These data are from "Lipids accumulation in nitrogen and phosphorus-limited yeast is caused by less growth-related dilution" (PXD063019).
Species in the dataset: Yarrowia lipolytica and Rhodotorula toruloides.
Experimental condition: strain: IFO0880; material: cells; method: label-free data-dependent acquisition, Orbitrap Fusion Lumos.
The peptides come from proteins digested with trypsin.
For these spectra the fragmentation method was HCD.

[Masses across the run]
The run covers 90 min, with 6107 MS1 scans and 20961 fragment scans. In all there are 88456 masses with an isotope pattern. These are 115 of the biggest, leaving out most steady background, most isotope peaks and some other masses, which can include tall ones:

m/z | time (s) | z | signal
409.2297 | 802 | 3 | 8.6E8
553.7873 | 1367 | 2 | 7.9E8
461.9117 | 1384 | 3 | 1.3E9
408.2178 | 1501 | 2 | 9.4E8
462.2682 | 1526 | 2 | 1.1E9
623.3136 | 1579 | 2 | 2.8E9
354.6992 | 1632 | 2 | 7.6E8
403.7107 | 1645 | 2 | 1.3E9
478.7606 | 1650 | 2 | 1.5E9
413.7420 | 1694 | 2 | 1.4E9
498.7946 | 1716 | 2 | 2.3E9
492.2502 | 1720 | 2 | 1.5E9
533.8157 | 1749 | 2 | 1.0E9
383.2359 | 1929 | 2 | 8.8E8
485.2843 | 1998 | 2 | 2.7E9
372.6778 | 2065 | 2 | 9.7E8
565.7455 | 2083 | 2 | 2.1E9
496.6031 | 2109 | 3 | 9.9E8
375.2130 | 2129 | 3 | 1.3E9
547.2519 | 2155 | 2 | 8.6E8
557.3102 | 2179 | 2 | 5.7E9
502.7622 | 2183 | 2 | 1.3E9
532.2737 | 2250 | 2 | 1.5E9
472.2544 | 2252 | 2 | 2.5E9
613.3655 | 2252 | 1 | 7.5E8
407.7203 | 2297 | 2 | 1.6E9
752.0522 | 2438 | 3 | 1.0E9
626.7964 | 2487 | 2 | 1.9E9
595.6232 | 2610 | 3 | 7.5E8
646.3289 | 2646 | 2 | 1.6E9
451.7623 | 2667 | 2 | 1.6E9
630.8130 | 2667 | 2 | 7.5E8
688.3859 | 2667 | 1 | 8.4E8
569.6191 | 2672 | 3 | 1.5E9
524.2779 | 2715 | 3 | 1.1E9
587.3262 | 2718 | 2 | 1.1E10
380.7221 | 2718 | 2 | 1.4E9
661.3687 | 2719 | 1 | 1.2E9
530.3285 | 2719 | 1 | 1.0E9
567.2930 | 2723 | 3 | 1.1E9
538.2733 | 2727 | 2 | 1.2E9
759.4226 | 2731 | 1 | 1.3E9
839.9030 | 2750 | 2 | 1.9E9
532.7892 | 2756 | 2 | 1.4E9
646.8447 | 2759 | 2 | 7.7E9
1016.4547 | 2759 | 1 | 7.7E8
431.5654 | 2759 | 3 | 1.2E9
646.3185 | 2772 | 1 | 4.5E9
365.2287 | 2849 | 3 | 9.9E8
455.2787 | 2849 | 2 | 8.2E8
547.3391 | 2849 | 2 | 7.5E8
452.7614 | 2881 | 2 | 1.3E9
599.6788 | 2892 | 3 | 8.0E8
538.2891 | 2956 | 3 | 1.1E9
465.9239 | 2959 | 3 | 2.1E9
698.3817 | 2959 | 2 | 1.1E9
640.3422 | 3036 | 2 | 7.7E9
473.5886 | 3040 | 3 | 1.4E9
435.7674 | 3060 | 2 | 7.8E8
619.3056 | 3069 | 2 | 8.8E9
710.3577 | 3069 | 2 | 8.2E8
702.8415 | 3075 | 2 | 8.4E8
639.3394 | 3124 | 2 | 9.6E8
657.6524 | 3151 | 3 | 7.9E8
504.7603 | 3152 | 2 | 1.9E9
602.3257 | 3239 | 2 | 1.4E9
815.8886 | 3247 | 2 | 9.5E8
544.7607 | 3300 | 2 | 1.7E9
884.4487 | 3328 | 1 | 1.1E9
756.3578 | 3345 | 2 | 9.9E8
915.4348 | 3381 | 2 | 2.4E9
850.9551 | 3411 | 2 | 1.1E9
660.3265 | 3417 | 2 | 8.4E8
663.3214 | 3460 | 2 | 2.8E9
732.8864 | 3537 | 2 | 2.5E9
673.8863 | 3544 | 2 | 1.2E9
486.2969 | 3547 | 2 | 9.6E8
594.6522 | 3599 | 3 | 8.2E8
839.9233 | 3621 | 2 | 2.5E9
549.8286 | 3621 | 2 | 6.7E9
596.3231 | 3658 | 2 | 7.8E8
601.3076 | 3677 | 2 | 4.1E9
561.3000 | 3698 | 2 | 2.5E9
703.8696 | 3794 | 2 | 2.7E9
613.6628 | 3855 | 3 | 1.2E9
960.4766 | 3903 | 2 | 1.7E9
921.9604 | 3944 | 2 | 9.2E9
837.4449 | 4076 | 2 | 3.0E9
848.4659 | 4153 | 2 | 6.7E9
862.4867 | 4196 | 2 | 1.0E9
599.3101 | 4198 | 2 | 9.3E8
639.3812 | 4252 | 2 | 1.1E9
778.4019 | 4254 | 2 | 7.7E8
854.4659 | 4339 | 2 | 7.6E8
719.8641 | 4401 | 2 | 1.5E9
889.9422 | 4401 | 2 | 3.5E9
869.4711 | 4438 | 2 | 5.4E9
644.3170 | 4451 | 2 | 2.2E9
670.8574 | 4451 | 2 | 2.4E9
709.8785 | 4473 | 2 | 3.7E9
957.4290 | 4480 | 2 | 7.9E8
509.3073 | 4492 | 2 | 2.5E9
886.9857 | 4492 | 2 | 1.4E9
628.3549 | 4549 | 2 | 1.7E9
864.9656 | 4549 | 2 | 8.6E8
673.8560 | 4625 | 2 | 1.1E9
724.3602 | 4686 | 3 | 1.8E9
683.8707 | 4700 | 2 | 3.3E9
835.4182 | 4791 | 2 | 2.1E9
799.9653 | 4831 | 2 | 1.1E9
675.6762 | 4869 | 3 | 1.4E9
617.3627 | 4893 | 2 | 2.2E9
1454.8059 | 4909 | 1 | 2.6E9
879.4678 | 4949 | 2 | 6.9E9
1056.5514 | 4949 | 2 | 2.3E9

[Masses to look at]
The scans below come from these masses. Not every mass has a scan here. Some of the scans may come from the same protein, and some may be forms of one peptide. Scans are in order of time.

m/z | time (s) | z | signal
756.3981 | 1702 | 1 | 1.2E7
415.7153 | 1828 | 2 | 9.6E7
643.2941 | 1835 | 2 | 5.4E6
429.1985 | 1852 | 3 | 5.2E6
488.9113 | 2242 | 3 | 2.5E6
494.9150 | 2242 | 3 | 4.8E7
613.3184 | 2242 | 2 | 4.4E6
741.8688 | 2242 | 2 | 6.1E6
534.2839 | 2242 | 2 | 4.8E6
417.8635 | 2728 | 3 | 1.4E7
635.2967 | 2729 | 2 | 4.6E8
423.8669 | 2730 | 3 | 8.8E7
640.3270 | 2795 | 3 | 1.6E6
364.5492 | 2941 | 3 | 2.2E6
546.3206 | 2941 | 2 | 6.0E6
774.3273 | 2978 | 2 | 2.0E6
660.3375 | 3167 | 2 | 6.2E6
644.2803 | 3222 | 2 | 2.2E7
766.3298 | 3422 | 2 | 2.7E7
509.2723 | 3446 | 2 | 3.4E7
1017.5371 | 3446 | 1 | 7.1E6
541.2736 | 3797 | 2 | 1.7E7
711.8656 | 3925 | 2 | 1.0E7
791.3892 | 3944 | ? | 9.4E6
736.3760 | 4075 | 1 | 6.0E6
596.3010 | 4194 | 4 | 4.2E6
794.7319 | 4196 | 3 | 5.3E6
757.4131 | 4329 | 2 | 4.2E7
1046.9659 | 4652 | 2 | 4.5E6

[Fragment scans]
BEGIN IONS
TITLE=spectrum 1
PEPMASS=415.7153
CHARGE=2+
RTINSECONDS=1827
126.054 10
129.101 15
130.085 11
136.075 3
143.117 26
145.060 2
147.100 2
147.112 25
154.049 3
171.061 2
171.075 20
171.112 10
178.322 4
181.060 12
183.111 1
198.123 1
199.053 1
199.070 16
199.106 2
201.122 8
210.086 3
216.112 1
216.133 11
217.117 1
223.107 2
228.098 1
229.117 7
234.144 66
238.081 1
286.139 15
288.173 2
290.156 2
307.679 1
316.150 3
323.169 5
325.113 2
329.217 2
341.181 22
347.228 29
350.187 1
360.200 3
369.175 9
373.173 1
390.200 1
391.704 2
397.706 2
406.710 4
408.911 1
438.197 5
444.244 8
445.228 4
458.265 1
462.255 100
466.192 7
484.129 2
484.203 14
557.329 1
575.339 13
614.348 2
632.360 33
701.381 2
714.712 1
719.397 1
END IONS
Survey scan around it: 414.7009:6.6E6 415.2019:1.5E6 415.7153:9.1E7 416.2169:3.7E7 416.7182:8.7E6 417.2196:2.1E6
Explained peaks: 147.112 = y1 | 234.144 = y2 | 347.228 = y3 | 632.360 = y6 | 719.397 = y7 | 360.200 = y7^2+ | 199.070 = b2 | 484.203 = b5 | 129.101 = y1-H2O | 130.085 = y1-NH3 | 216.133 = y2-H2O | 217.117 = y2-NH3 | 329.217 = y3-H2O | 614.348 = y6-H2O | 307.679 = y6-H2O^2+ | 701.381 = y7-H2O | 181.060 = b2-H2O | 466.192 = b5-H2O | 171.075 = a2 | 406.710 = precursor-H2O^2+ | 171.112 = int. TP-CO | 183.111 = int. SI-H2O | 199.106 = int. TP | 201.122 = int. SI | 286.139 = int. STP | 373.173 = int. STPS
Sequences that fit:
#1 [-17.0265]-QSTPSISK (prob. 0.70)

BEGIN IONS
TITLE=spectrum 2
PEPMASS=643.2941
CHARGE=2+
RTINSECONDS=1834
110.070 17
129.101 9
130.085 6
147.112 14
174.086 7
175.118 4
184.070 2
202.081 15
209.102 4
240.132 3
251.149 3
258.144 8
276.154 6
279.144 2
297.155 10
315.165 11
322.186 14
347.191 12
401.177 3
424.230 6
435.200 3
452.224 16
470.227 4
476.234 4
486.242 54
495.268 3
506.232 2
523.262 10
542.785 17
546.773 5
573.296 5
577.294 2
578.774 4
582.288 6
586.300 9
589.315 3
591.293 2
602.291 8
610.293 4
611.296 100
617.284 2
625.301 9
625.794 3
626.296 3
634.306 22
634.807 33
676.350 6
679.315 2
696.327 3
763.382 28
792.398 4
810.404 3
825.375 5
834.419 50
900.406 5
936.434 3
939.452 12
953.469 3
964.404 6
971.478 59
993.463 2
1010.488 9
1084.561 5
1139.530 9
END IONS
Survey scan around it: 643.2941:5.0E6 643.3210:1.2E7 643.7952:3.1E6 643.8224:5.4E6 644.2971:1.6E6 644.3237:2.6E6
Explained peaks: 175.118 = y1 | 322.186 = y2 | 578.774 = y9^2+ | 401.177 = b3 | 964.404 = b8 | 936.434 = y8-CH4SO | 546.773 = y9-CH4SO^2+ | 900.406 = b8-CH4SO | 611.296 = precursor-CH4SO^2+
Sequences that fit:
#1 ERDSIM[+15.9949]SEFR (prob. 0.90)

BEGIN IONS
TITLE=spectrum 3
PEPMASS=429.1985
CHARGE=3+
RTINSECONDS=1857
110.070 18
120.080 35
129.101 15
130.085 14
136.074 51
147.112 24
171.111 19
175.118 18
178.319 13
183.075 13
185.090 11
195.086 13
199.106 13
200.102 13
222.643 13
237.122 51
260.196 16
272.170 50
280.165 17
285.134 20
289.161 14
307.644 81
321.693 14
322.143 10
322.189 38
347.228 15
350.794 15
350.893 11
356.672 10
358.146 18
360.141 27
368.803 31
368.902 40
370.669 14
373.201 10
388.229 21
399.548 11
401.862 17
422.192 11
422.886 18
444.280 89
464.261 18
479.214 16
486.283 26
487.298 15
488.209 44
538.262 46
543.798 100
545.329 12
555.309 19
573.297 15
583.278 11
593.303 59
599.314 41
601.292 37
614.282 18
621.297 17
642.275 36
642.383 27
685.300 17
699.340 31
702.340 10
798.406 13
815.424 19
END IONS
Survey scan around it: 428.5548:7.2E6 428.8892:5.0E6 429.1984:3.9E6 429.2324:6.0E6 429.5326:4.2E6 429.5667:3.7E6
Explained peaks: 175.118 = y1 | 322.189 = y2 | 538.262 = y4 | 685.300 = y5 | 488.209 = b4 | 601.292 = b5 | 621.297 = y5-CH4SO | 583.278 = b5-H2O | 573.297 = a5 | 120.080 = imm F
Sequences that fit:
#1 ERDSIM[+15.9949]SEFR (prob. 0.98)
Looks chimeric with: FHHGYPTPSLK, 3+, precursor 428.55. Ions: 147.112 = y1 | 260.196 = y2 | 285.134 = b2 | 347.228 = y3 | 422.192 = b3 | 444.280 = y4 | 479.214 = b4 | 545.329 = y5 | 642.275 = b5 | 642.383 = y6

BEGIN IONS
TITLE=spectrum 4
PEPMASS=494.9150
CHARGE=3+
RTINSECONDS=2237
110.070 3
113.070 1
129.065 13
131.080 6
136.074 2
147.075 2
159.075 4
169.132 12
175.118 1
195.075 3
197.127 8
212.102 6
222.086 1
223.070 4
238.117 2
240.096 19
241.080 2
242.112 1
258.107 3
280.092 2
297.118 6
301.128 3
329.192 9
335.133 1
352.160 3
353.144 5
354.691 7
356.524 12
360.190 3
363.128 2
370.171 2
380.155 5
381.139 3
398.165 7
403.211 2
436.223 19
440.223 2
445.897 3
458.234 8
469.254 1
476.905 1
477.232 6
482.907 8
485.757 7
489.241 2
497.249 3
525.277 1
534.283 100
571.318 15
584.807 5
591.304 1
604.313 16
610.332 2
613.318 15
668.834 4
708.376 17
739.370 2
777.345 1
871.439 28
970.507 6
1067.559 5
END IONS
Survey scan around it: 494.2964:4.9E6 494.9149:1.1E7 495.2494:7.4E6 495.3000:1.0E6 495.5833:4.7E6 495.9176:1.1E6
Explained peaks: 175.118 = y1 | 329.192 = y3 | 458.234 = y4 | 571.318 = y5 | 708.376 = y6 | 354.691 = y6^2+ | 871.439 = y7 | 436.223 = y7^2+ | 970.507 = y8 | 485.757 = y8^2+ | 1067.559 = y9 | 534.283 = y9^2+ | 584.807 = y10^2+ | 613.318 = y11^2+ | 258.107 = b2 | 440.223 = y4-H2O | 525.277 = y9-H2O^2+ | 604.313 = y11-H2O^2+ | 668.834 = y12-NH3^2+ | 240.096 = b2-H2O | 241.080 = b2-NH3 | 297.118 = b3-H2O | 398.165 = b4-H2O | 489.241 = precursor-NH3^3+ | 131.080 = int. GT-CO | 159.075 = int. GT | 169.132 = int. PV-CO | 197.127 = int. PV | 301.128 = int. YH | 360.190 = int. PVY | 497.249 = int. PVYH | 610.332 = int. PVYHL | 739.370 = int. PVYHLE | 110.070 = imm H | 136.074 = imm Y
Sequences that fit:
#1 EQGTPVYHLEGPR (prob. 0.99)

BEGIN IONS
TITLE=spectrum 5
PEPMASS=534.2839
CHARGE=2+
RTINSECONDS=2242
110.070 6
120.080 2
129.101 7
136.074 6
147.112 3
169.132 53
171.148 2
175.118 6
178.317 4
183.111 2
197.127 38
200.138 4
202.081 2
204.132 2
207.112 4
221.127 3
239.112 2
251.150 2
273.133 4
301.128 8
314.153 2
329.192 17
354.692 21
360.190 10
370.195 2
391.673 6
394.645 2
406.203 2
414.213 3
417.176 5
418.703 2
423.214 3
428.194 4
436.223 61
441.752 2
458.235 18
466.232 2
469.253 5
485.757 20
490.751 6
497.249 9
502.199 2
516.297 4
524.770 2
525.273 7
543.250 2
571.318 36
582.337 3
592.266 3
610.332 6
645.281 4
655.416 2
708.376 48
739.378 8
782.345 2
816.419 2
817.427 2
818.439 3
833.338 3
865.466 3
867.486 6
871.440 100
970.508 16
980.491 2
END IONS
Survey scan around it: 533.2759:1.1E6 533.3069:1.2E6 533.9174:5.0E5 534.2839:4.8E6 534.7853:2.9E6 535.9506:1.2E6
Relative to scan 4, this peptide measures about 415.17 Da lighter. Shared peaks include scan 4's y4, y5, y6, y6^2+, y7, y7^2+, y8 and y8^2+.
Explained peaks: 175.118 = y1 | 329.192 = y3 | 458.235 = y4 | 571.318 = y5 | 708.376 = y6 | 354.692 = y6^2+ | 871.440 = y7 | 436.223 = y7^2+ | 970.508 = y8 | 485.757 = y8^2+ | 197.127 = b2 | 360.190 = b3 | 497.249 = b4 | 610.332 = b5 | 739.378 = b6 | 370.195 = b6^2+ | 169.132 = a2 | 469.253 = a4 | 582.337 = a5 | 525.273 = precursor-H2O^2+ | 251.150 = int. HL | 273.133 = int. YH-CO | 301.128 = int. YH | 414.213 = int. YHL | 110.070 = imm H | 136.074 = imm Y
Sequences that fit:
#1 PVYHLEGPR (prob. 0.99)

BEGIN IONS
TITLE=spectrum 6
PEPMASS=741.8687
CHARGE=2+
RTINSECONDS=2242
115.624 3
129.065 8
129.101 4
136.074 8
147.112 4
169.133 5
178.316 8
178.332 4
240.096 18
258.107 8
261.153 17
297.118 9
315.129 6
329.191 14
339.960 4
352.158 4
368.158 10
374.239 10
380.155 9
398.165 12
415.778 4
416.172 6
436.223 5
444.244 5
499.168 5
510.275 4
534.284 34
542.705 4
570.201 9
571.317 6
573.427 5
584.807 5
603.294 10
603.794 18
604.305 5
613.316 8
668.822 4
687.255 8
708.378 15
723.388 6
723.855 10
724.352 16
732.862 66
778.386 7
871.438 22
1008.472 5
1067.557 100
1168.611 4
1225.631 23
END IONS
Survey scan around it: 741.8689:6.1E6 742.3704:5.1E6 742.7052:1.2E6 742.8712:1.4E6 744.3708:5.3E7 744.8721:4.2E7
Same neutral mass as scan 4, in a different charge state and at about the same time. Recurring here: that scan's y5, y6, y7, y7^2+, y9, y9^2+, y10^2+ and y11^2+.
Explained peaks: 329.191 = y3 | 571.317 = y5 | 708.378 = y6 | 871.438 = y7 | 436.223 = y7^2+ | 1067.557 = y9 | 534.284 = y9^2+ | 1168.611 = y10 | 584.807 = y10^2+ | 1225.631 = y11 | 613.316 = y11^2+ | 258.107 = b2 | 315.129 = b3 | 416.172 = b4 | 240.096 = b2-H2O | 297.118 = b3-H2O | 398.165 = b4-H2O | 1008.472 = b9-NH3 | 732.862 = precursor-H2O^2+ | 136.074 = imm Y
Sequences that fit:
#1 EQGTPVYHLEGPR (prob. 0.99)

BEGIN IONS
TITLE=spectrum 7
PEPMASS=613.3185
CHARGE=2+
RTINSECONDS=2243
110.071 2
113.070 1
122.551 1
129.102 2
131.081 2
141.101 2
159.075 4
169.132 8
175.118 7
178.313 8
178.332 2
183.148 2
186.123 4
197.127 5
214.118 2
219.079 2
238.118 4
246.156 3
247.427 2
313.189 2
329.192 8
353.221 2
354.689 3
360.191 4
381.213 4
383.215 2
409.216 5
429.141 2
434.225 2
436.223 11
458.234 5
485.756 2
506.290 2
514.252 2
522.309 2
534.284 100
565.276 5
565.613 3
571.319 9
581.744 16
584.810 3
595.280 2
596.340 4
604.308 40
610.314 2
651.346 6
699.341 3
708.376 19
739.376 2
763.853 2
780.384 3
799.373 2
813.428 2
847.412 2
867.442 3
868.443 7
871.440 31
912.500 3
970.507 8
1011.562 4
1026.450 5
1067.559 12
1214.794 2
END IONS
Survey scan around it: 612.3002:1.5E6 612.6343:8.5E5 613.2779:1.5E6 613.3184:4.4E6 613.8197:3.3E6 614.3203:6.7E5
Against scan 5, the neutral mass is about 158.07 Da heavier. Recurring here: scan 5's y4, y5, y6, y6^2+, y7, y7^2+, y8 and y8^2+.
Explained peaks: 175.118 = y1 | 329.192 = y3 | 458.234 = y4 | 571.319 = y5 | 708.376 = y6 | 354.689 = y6^2+ | 871.440 = y7 | 436.223 = y7^2+ | 970.507 = y8 | 485.756 = y8^2+ | 1067.559 = y9 | 534.284 = y9^2+ | 584.810 = y10^2+ | 159.075 = b2 | 238.118 = b3-H2O | 131.081 = a2 | 604.308 = precursor-H2O^2+ | 169.132 = int. PV-CO | 197.127 = int. PV | 360.191 = int. PVY | 739.376 = int. PVYHLE | 110.071 = imm H
Sequences that fit:
#1 GTPVYHLEGPR (prob. 0.99)

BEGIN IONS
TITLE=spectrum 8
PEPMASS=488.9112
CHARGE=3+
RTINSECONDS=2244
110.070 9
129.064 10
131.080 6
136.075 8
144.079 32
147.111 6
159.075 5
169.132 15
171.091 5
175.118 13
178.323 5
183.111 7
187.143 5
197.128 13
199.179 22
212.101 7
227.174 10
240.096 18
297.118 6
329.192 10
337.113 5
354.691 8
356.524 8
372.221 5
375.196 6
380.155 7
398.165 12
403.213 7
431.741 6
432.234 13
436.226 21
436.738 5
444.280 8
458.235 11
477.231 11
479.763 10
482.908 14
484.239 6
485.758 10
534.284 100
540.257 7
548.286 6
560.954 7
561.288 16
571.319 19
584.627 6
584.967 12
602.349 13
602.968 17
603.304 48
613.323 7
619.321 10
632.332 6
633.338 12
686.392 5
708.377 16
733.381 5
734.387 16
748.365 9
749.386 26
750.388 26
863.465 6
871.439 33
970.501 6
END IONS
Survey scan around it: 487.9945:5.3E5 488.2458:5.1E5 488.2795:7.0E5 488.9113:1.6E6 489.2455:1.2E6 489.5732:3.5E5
Relative to scan 6, the neutral mass is about 18.01 Da lighter. Recurring here: that scan's y3, y5, y6, y7, y7^2+, y9^2+ and y11^2+. Shifted by that mass: scan 6's b2 to 240.096, b3 to 297.118, b4 to 398.165.
Explained peaks: 175.118 = y1 | 329.192 = y3 | 458.235 = y4 | 571.319 = y5 | 708.377 = y6 | 354.691 = y6^2+ | 871.439 = y7 | 436.226 = y7^2+ | 970.501 = y8 | 485.758 = y8^2+ | 534.284 = y9^2+ | 613.323 = y11^2+ | 240.096 = b2 | 297.118 = b3 | 398.165 = b4 | 380.155 = b4-H2O | 212.101 = a2 | 482.908 = precursor-H2O^3+ | 131.080 = int. GT-CO | 159.075 = int. GT | 169.132 = int. PV-CO | 197.128 = int. PV | 110.070 = imm H | 136.075 = imm Y
Sequences that fit:
#1 [-18.0106]-EQGTPVYHLEGPR (prob. 0.75)

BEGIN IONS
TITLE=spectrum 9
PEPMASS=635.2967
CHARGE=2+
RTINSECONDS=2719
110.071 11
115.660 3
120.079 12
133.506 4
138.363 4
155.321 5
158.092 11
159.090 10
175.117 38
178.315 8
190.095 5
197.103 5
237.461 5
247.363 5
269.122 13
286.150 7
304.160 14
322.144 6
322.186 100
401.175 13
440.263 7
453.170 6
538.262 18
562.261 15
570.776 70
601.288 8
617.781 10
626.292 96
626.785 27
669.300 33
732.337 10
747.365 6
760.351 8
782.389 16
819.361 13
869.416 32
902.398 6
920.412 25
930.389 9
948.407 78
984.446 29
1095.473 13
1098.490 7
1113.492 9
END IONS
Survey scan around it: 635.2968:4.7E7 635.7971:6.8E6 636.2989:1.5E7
Against scan 2, this peptide measures about 15.99 Da lighter. The peaks in common include scan 2's b3, y1 and y2. Moved by the same mass, divided by the ion's charge: scan 2's b8 to 948.407, y9^2+ to 570.776.
Explained peaks: 175.117 = y1 | 322.186 = y2 | 538.262 = y4 | 669.300 = y5 | 782.389 = y6 | 869.416 = y7 | 984.446 = y8 | 570.776 = y9^2+ | 286.150 = b2 | 401.175 = b3 | 601.288 = b5 | 732.337 = b6 | 819.361 = b7 | 948.407 = b8 | 1095.473 = b9 | 158.092 = y1-NH3 | 562.261 = y9-NH3^2+ | 269.122 = b2-NH3 | 930.389 = b8-H2O | 920.412 = a8 | 626.292 = precursor-H2O^2+ | 626.785 = precursor-NH3^2+ | 120.079 = imm F
Sequences that fit:
#1 ERDSIMSEFR (prob. 0.99)

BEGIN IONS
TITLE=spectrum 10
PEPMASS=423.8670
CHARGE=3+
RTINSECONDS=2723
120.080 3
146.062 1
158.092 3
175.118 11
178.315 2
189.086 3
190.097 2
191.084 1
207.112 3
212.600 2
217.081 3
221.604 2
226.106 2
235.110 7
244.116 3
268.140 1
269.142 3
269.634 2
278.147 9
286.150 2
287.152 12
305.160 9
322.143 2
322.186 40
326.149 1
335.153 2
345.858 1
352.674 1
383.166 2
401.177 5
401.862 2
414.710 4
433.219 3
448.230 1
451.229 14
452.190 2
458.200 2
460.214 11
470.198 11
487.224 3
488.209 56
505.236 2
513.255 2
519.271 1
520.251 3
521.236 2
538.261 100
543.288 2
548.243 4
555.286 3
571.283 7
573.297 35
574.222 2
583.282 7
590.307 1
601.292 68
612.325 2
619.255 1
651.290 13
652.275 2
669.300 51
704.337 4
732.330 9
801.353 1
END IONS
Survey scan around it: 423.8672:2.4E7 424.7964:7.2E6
Same neutral mass as scan 9, at another charge and at about the same time. The peaks in common include scan 9's b2, b3, b5, b6, y1, y2, y4 and y5.
Explained peaks: 175.118 = y1 | 322.186 = y2 | 451.229 = y3 | 538.261 = y4 | 269.634 = y4^2+ | 669.300 = y5 | 335.153 = y5^2+ | 286.150 = b2 | 401.177 = b3 | 488.209 = b4 | 601.292 = b5 | 732.330 = b6 | 548.243 = b9^2+ | 158.092 = y1-NH3 | 305.160 = y2-NH3 | 433.219 = y3-H2O | 520.251 = y4-H2O | 521.236 = y4-NH3 | 651.290 = y5-H2O | 652.275 = y5-NH3 | 326.149 = y5-H2O^2+ | 268.140 = b2-H2O | 383.166 = b3-H2O | 470.198 = b4-H2O | 583.282 = b5-H2O | 801.353 = b7-H2O | 460.214 = a4 | 573.297 = a5 | 704.337 = a6 | 189.086 = int. SE-CO | 217.081 = int. SE | 120.080 = imm F
Sequences that fit:
#1 ERDSIMSEFR (prob. 0.99)

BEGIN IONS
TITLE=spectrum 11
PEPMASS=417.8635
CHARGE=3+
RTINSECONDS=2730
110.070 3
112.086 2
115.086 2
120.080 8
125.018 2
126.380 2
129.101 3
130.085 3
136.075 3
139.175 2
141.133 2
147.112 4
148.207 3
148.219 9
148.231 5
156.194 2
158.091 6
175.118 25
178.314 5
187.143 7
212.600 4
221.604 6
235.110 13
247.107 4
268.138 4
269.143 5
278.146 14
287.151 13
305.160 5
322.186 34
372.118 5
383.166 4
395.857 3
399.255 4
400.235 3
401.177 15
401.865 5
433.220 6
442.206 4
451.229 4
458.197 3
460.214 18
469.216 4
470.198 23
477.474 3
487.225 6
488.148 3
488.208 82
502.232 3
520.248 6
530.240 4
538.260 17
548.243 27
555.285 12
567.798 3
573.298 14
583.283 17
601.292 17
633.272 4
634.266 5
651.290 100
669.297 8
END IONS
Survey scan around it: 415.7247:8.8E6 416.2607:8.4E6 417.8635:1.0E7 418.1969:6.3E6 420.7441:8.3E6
Explained peaks: -
Sequences that fit: no peptide assigned

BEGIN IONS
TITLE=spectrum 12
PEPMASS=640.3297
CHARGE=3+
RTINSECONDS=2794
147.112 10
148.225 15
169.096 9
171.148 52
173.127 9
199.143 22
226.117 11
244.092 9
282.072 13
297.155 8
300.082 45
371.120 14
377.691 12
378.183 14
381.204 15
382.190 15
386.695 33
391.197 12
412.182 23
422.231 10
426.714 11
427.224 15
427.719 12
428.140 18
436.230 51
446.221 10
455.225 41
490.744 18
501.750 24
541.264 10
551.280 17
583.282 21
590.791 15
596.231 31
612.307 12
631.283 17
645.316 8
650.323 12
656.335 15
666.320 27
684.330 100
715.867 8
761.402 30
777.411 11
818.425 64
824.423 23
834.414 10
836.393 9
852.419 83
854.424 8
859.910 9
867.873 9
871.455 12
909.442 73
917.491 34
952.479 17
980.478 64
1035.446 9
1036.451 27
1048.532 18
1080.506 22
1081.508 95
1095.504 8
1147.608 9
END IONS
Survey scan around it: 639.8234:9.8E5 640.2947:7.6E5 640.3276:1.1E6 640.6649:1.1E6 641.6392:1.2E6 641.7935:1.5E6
Explained peaks: 147.112 = y1 | 761.402 = y7 | 381.204 = y7^2+ | 818.425 = y8 | 917.491 = y9 | 1048.532 = y10 | 1147.608 = y11 | 386.695 = b6^2+ | 871.455 = b7 | 436.230 = b7^2+ | 501.750 = b8^2+ | 551.280 = b9^2+ | 446.221 = y4-H2O | 377.691 = b6-H2O^2+ | 378.183 = b6-NH3^2+ | 854.424 = b7-NH3 | 427.224 = b7-H2O^2+ | 427.719 = b7-NH3^2+
Sequences that fit:
#1 QHHQLQVMVGPLSSETK (prob. 0.90)

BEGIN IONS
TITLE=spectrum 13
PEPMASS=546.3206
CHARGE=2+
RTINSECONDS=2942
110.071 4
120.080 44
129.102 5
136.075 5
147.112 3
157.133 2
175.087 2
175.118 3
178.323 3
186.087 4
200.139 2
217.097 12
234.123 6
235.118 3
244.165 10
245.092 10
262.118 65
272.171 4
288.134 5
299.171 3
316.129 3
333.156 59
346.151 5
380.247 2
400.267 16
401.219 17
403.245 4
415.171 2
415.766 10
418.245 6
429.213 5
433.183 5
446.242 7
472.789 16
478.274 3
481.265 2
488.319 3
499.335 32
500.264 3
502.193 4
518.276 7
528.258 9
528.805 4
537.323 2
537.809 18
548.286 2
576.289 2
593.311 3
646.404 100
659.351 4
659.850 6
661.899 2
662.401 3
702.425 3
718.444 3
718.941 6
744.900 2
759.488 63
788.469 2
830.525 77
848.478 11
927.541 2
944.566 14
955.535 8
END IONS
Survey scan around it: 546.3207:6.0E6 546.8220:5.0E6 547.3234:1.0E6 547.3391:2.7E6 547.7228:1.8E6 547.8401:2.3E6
Explained peaks: 147.112 = y1 | 244.165 = y2 | 400.267 = y3 | 499.335 = y4 | 646.404 = y5 | 759.488 = y6 | 380.247 = y6^2+ | 830.525 = y7 | 415.766 = y7^2+ | 944.566 = y8 | 472.789 = y8^2+ | 262.118 = b2 | 333.156 = b3 | 446.242 = b4 | 593.311 = b5 | 848.478 = b7 | 129.102 = y1-H2O | 927.541 = y8-NH3 | 245.092 = b2-NH3 | 316.129 = b3-NH3 | 429.213 = b4-NH3 | 234.123 = a2 | 418.245 = a4 | 537.809 = precursor-NH3^2+ | 186.087 = int. NA | 299.171 = int. NAL | 403.245 = int. FVR | 120.080 = imm F
Sequences that fit:
#1 FNALFVRPK (prob. 0.99)

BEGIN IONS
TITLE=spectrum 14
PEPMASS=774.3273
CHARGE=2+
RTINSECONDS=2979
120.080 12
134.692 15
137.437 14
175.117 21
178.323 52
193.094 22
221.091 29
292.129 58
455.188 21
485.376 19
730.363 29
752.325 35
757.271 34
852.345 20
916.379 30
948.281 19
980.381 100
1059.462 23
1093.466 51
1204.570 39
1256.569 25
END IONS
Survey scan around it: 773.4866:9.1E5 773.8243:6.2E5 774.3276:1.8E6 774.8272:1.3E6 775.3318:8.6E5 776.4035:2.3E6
Explained peaks: 752.325 = y8 | 980.381 = y9 | 1093.466 = y10 | 221.091 = b2 | 292.129 = b3 | 455.188 = b4 | 916.379 = y9-CH4SO | 193.094 = a2
Sequences that fit:
#1 GYAYIC[+125.0477]GDAGSM[+15.9949]AK (prob. 0.90)

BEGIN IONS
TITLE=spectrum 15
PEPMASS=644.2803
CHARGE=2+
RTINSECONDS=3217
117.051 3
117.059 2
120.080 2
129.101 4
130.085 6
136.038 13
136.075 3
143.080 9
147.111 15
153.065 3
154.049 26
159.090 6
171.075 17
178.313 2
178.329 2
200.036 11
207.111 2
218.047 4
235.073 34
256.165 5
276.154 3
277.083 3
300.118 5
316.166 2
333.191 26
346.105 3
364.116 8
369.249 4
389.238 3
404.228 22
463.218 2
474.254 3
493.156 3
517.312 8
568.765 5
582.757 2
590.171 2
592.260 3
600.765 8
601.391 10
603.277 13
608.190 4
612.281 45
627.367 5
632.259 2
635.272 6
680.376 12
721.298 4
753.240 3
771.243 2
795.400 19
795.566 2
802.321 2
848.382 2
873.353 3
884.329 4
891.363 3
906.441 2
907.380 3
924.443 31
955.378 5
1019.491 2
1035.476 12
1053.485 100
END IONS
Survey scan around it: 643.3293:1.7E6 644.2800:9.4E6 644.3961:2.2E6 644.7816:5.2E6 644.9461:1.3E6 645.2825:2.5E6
Explained peaks: 147.111 = y1 | 333.191 = y2 | 404.228 = y3 | 517.312 = y4 | 680.376 = y5 | 795.400 = y6 | 924.443 = y7 | 1053.485 = y8 | 600.765 = y9^2+ | 235.073 = b2 | 364.116 = b3 | 493.156 = b4 | 608.190 = b5 | 771.243 = b6 | 884.329 = b7 | 955.378 = b8 | 129.101 = y1-H2O | 130.085 = y1-NH3 | 316.166 = y2-NH3 | 906.441 = y7-H2O | 1035.476 = y8-H2O | 568.765 = y9-CH4SO^2+ | 171.075 = b2-CH4SO | 300.118 = b3-CH4SO | 346.105 = b3-H2O | 590.171 = b5-H2O | 753.240 = b6-H2O | 891.363 = b8-CH4SO | 612.281 = precursor-CH4SO^2+ | 635.272 = precursor-H2O^2+ | 277.083 = int. M[+15.9949]E | 463.218 = int. DYLA | 136.075 = imm Y | 159.090 = imm W
Sequences that fit:
#1 SM[+15.9949]EEDYLAWK (prob. 0.99)

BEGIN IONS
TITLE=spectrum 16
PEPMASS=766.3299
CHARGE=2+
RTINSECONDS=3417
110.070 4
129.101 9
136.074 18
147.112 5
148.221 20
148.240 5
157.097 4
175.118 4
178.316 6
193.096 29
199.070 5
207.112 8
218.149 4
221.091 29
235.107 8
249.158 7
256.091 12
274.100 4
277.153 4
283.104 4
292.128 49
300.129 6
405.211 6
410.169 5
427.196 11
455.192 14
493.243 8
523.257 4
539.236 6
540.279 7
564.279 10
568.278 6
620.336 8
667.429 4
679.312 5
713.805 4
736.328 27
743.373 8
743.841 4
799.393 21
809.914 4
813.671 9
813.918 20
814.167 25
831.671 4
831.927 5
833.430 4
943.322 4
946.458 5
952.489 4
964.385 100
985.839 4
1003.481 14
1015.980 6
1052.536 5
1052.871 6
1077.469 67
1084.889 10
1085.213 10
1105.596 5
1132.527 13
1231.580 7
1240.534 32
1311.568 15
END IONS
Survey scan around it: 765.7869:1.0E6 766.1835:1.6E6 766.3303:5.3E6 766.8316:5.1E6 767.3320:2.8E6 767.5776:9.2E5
Compared with scan 14, this peptide measures about 15.99 Da lighter. The peaks in common include scan 14's b2, b3 and b4. Moved by the same mass: that scan's y8 to 736.328, y9 to 964.385, y10 to 1077.469.
Explained peaks: 147.112 = y1 | 218.149 = y2 | 493.243 = y5 | 564.279 = y6 | 679.312 = y7 | 736.328 = y8 | 964.385 = y9 | 1077.469 = y10 | 539.236 = y10^2+ | 1240.534 = y11 | 1311.568 = y12 | 221.091 = b2 | 292.128 = b3 | 455.192 = b4 | 568.278 = b5 | 129.101 = y1-H2O | 193.096 = a2 | 427.196 = a4 | 540.279 = a5 | 207.112 = int. YA-CO | 235.107 = int. YA | 249.158 = int. YI-CO | 277.153 = int. YI | 136.074 = imm Y
Sequences that fit:
#1 GYAYIC[+125.0477]GDAGSMAK (prob. 0.99)

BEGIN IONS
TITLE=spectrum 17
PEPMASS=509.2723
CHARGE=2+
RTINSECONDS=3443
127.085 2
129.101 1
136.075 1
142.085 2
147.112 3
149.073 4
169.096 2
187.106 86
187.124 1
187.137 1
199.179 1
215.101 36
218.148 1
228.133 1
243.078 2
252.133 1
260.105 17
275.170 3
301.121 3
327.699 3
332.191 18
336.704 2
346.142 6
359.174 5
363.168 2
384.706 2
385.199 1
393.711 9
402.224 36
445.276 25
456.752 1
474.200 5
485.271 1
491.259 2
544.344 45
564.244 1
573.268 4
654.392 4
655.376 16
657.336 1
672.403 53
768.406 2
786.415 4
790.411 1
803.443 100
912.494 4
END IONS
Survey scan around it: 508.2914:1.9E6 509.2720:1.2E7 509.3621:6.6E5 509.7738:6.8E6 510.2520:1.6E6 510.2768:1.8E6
Explained peaks: 147.112 = y1 | 218.148 = y2 | 275.170 = y3 | 332.191 = y4 | 445.276 = y5 | 544.344 = y6 | 672.403 = y7 | 336.704 = y7^2+ | 803.443 = y8 | 402.224 = y8^2+ | 215.101 = b2 | 346.142 = b3 | 474.200 = b4 | 573.268 = b5 | 129.101 = y1-H2O | 655.376 = y7-NH3 | 786.415 = y8-NH3 | 393.711 = y8-NH3^2+ | 187.106 = a2 | 228.133 = int. QV | 260.105 = int. MQ | 359.174 = int. VMQ
Sequences that fit:
#1 DVMQVLGGAK (prob. 0.99)

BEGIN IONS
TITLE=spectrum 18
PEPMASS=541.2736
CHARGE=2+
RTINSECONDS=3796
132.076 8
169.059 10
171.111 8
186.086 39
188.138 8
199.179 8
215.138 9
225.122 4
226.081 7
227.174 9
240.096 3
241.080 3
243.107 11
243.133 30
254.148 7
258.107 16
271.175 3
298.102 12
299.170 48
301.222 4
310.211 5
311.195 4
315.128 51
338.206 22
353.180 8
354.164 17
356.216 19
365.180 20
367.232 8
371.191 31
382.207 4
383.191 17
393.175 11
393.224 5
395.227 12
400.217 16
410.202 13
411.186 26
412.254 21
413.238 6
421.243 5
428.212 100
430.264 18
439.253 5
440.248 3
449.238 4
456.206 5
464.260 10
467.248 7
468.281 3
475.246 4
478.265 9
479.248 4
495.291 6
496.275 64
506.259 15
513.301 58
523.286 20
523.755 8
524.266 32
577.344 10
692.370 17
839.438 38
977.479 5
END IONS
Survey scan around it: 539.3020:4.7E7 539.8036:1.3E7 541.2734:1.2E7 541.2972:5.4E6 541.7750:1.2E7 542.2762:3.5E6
Explained peaks: 393.224 = y3 | 464.260 = y4 | 577.344 = y5 | 692.370 = y6 | 839.438 = y7 | 243.107 = b2 | 475.246 = y8-H2O^2+ | 226.081 = b2-NH3
Sequences that fit:
#1 NQFDLAAFR (prob. 0.90)

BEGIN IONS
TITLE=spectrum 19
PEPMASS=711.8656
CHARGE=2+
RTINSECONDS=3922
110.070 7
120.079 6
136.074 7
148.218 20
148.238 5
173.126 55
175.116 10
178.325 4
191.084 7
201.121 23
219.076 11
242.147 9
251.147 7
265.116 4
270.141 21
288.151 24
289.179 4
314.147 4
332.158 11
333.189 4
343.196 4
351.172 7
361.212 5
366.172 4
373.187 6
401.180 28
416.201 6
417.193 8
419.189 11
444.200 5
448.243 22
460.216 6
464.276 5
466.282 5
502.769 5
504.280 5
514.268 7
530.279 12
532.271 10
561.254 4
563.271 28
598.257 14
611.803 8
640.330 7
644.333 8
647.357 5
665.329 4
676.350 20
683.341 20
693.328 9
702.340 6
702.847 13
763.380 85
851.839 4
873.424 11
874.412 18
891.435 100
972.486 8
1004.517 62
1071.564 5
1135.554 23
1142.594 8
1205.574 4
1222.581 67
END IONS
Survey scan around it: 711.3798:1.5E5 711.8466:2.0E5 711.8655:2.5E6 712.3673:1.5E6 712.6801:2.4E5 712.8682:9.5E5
Explained peaks: 175.116 = y1 | 361.212 = y3 | 448.243 = y4 | 563.271 = y5 | 676.350 = y6 | 763.380 = y7 | 891.435 = y8 | 1004.517 = y9 | 502.769 = y9^2+ | 1135.554 = y10 | 1222.581 = y11 | 611.803 = y11^2+ | 201.121 = b2 | 288.151 = b3 | 419.189 = b4 | 532.271 = b5 | 373.187 = y7-H2O^2+ | 873.424 = y8-H2O | 874.412 = y8-NH3 | 1205.574 = y11-NH3 | 270.141 = b3-H2O | 401.180 = b4-H2O | 514.268 = b5-H2O | 173.126 = a2 | 504.280 = a5 | 702.847 = precursor-H2O^2+ | 191.084 = int. SM-CO | 219.076 = int. SM | 242.147 = int. LQ | 314.147 = int. ISM-H2O | 332.158 = int. ISM | 444.200 = int. QSID | 460.216 = int. SMLQ
Sequences that fit:
#1 SISMLQSIDSSVR (prob. 0.99)

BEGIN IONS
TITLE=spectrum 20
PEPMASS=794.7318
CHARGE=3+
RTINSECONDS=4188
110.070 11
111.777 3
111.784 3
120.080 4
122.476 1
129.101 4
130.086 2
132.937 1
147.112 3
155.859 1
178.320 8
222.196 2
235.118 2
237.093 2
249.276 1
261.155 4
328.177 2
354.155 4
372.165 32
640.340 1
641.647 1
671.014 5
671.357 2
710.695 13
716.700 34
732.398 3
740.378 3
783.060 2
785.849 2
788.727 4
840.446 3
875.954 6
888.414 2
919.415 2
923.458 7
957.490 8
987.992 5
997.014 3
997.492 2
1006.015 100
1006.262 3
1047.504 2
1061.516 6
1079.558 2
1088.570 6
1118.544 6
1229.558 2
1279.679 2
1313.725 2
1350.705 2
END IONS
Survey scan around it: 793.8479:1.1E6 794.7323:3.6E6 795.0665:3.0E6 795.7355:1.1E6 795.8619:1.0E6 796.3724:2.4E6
Explained peaks: 147.112 = y1 | 261.155 = y2 | 923.458 = y8 | 1079.558 = y9 | 1279.679 = y11 | 640.340 = y11^2+ | 1350.705 = y12 | 732.398 = y13^2+ | 840.446 = y15^2+ | 875.954 = y16^2+ | 957.490 = y17^2+ | 1006.015 = y18^2+ | 671.014 = y18^3+ | 716.700 = y19^3+ | 740.378 = y20^3+ | 372.165 = b3 | 987.992 = b18^2+ | 1061.516 = b19^2+ | 1118.544 = b20^2+ | 129.101 = y1-H2O | 130.086 = y1-NH3 | 997.014 = y18-H2O^2+ | 997.492 = y18-NH3^2+ | 354.155 = b3-H2O | 788.727 = precursor-H2O^3+ | 235.118 = int. HP | 110.070 = imm H | 120.080 = imm F
Sequences that fit:
#1 YAHPYASELASLRPPSSFFNK (prob. 0.99)

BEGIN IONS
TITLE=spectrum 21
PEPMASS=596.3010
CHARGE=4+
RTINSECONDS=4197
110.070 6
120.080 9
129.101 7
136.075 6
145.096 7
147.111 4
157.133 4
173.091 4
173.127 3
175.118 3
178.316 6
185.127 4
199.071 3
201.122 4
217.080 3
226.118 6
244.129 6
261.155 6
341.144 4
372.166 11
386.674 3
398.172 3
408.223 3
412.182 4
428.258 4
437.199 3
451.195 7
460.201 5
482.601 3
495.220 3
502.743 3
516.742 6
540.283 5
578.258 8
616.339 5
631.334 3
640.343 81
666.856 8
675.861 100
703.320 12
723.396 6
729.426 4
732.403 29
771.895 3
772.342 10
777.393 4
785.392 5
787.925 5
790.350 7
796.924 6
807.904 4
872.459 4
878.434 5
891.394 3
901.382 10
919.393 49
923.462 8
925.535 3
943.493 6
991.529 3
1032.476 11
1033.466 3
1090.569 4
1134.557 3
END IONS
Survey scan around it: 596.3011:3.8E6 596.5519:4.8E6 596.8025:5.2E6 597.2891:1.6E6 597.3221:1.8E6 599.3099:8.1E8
Same neutral mass as scan 20, at another charge and at about the same time. Shared peaks include that scan's b3, y1, y2, y8, y11^2+ and y13^2+.
Explained peaks: 147.111 = y1 | 261.155 = y2 | 408.223 = y3 | 923.462 = y8 | 540.283 = y9^2+ | 640.343 = y11^2+ | 675.861 = y12^2+ | 732.403 = y13^2+ | 796.924 = y14^2+ | 372.166 = b3 | 703.320 = b6 | 790.350 = b7 | 919.393 = b8 | 460.201 = b8^2+ | 1032.476 = b9 | 516.742 = b9^2+ | 129.101 = y1-H2O | 244.129 = y2-NH3 | 631.334 = y11-H2O^2+ | 666.856 = y12-H2O^2+ | 723.396 = y13-H2O^2+ | 787.925 = y14-H2O^2+ | 772.342 = b7-H2O | 386.674 = b7-H2O^2+ | 901.382 = b8-H2O | 451.195 = b8-H2O^2+ | 891.394 = a8 | 157.133 = int. LA-CO | 173.127 = int. SL-CO | 185.127 = int. LA | 199.071 = int. SE-H2O | 201.122 = int. SL | 217.080 = int. SE | 428.258 = int. ASLR | 110.070 = imm H | 120.080 = imm F | 136.075 = imm Y
Sequences that fit:
#1 YAHPYASELASLRPPSSFFNK (prob. 0.99)

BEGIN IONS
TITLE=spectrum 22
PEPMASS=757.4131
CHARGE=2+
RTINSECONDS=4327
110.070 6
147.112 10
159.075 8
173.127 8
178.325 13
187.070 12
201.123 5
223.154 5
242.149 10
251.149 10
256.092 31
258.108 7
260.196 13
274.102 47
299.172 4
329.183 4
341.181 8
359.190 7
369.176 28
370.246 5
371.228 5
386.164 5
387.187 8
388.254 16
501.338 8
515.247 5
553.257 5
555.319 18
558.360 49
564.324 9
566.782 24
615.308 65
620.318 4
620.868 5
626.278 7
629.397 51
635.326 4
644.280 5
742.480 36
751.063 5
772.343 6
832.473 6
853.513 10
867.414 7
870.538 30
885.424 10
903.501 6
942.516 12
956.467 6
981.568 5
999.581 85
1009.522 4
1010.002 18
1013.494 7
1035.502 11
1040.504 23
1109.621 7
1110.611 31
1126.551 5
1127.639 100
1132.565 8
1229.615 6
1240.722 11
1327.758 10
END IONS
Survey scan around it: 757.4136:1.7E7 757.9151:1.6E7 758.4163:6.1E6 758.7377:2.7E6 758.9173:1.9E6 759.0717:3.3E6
Explained peaks: 147.112 = y1 | 260.196 = y2 | 388.254 = y3 | 501.338 = y4 | 558.360 = y5 | 629.397 = y6 | 742.480 = y7 | 870.538 = y8 | 999.581 = y9 | 1127.639 = y10 | 564.324 = y10^2+ | 1240.722 = y11 | 620.868 = y11^2+ | 1327.758 = y12 | 187.070 = b2 | 274.102 = b3 | 387.187 = b4 | 515.247 = b5 | 644.280 = b6 | 772.343 = b7 | 885.424 = b8 | 956.467 = b9 | 1013.494 = b10 | 370.246 = y3-H2O | 371.228 = y3-NH3 | 853.513 = y8-NH3 | 981.568 = y9-H2O | 1109.621 = y10-H2O | 1110.611 = y10-NH3 | 555.319 = y10-H2O^2+ | 256.092 = b3-H2O | 369.176 = b4-H2O | 626.278 = b6-H2O | 867.414 = b8-H2O | 159.075 = a2 | 359.190 = a4 | 173.127 = int. SI-CO | 201.123 = int. SI | 242.149 = int. IQ | 258.108 = int. QE | 299.172 = int. GLQ | 329.183 = int. SIQ | 386.164 = int. QEQ
Sequences that fit:
#1 DASIQEQLAGLQLK (prob. 0.99)

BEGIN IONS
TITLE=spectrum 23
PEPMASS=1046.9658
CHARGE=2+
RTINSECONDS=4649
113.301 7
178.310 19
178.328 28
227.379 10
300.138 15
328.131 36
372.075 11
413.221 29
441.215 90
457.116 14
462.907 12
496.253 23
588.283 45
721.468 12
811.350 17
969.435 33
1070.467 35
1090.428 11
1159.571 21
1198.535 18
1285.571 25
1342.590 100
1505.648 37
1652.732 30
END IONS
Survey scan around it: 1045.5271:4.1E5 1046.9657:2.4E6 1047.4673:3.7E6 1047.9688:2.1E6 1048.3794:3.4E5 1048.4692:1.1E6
Explained peaks: 496.253 = y4 | 811.350 = y7 | 969.435 = y9 | 1070.467 = y10 | 1198.535 = y11 | 1285.571 = y12 | 1342.590 = y13 | 1505.648 = y14 | 1652.732 = y15 | 328.131 = b2 | 441.215 = b3 | 588.283 = b4 | 300.138 = a2 | 413.221 = a3
Sequences that fit:
#1 C[+125.0477]VIFYGSQTGTAEDYGTR (prob. 0.99)

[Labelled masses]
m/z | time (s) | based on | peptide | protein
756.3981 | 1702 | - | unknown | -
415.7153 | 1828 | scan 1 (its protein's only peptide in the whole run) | [-17.0265]-QSTPSISK (uncertain) | BY PROTMAP: gi|342320527|gb|EGU12467.1| Proteophosphoglycan ppg4 [Rhodotorula glutinis ATCC 204091] (A0A0K3CH92), if the peptide is right (rests on one peptide)
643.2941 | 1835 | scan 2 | ERDSIM[+15.9949]SEFR | RNA helicase (A0A061B629)
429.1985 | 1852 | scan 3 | ERDSIM[+15.9949]SEFR | RNA helicase (A0A061B629)
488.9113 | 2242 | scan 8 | [-18.0106]-EQGTPVYHLEGPR (uncertain) | NADPH--cytochrome P450 reductase (A0A0K3CB87), if the peptide is right
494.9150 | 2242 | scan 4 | EQGTPVYHLEGPR | NADPH--cytochrome P450 reductase (A0A0K3CB87)
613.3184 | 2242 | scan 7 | GTPVYHLEGPR | NADPH--cytochrome P450 reductase (A0A0K3CB87)
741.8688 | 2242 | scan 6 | EQGTPVYHLEGPR | NADPH--cytochrome P450 reductase (A0A0K3CB87)
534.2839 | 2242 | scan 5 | PVYHLEGPR | NADPH--cytochrome P450 reductase (A0A0K3CB87)
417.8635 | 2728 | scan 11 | unknown | -
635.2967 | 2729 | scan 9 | ERDSIMSEFR | RNA helicase (A0A061B629)
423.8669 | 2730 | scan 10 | ERDSIMSEFR | RNA helicase (A0A061B629)
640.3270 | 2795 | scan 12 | QHHQLQVMVGPLSSETK | Dynein heavy chain, cytoplasmic (A0A0K3CAS4)
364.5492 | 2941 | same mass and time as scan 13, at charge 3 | FNALFVRPK | Dynein heavy chain, cytoplasmic (A0A0K3CAS4)
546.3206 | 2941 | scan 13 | FNALFVRPK | Dynein heavy chain, cytoplasmic (A0A0K3CAS4)
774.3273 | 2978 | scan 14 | GYAYIC[+125.0477]GDAGSM[+15.9949]AK | NADPH--cytochrome P450 reductase (A0A0K3CB87)
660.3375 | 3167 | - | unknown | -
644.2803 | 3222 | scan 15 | SM[+15.9949]EEDYLAWK | NADPH--cytochrome P450 reductase (A0A0K3CB87)
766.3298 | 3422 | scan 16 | GYAYIC[+125.0477]GDAGSMAK | NADPH--cytochrome P450 reductase (A0A0K3CB87)
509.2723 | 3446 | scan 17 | DVMQVLGGAK | 3'-5' exonuclease domain-containing protein (A0A0K3C696)
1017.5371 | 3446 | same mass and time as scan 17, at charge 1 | DVMQVLGGAK | 3'-5' exonuclease domain-containing protein (A0A0K3C696)
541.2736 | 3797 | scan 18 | NQFDLAAFR | Dynein heavy chain, cytoplasmic (A0A0K3CAS4)
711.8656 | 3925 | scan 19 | SISMLQSIDSSVR | RNA helicase (A0A061B629)
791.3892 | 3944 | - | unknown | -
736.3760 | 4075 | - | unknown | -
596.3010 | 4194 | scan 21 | YAHPYASELASLRPPSSFFNK | 3'-5' exonuclease domain-containing protein (A0A0K3C696)
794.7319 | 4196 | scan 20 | YAHPYASELASLRPPSSFFNK | 3'-5' exonuclease domain-containing protein (A0A0K3C696)
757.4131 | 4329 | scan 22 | DASIQEQLAGLQLK | Dynein heavy chain, cytoplasmic (A0A0K3CAS4)
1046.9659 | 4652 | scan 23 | C[+125.0477]VIFYGSQTGTAEDYGTR | NADPH--cytochrome P450 reductase (A0A0K3CB87)

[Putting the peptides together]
- Scans 2, 3, 9, 10 and 19: 2 peptides of RNA helicase (RHTO0S_07e08218g, A0A061B629). These scans cover residues 78-90 and 300-309 of its 396 residues.
- Scans 4, 5, 6, 7, 14, 15, 16 and 23: 6 peptides of NADPH--cytochrome P450 reductase (FGENESH: predicted gene_3.470, A0A0K3CB87). These scans cover residues 72-89, 207-216, 509-521 and 659-672 of its 712 residues. Scan 8 may belong here too.
- Scans 12, 13, 18 and 22: 4 peptides of Dynein heavy chain, cytoplasmic (FGENESH: predicted gene_1.107, A0A0K3CAS4). These scans cover residues 26-34, 503-519, 621-629 and 1284-1297 of its 4364 residues.
- Scans 17, 20 and 21: 2 peptides of 3'-5' exonuclease domain-containing protein (FGENESH: predicted gene_2.234, A0A0K3C696). These scans cover residues 236-256 and 574-583 of its 966 residues.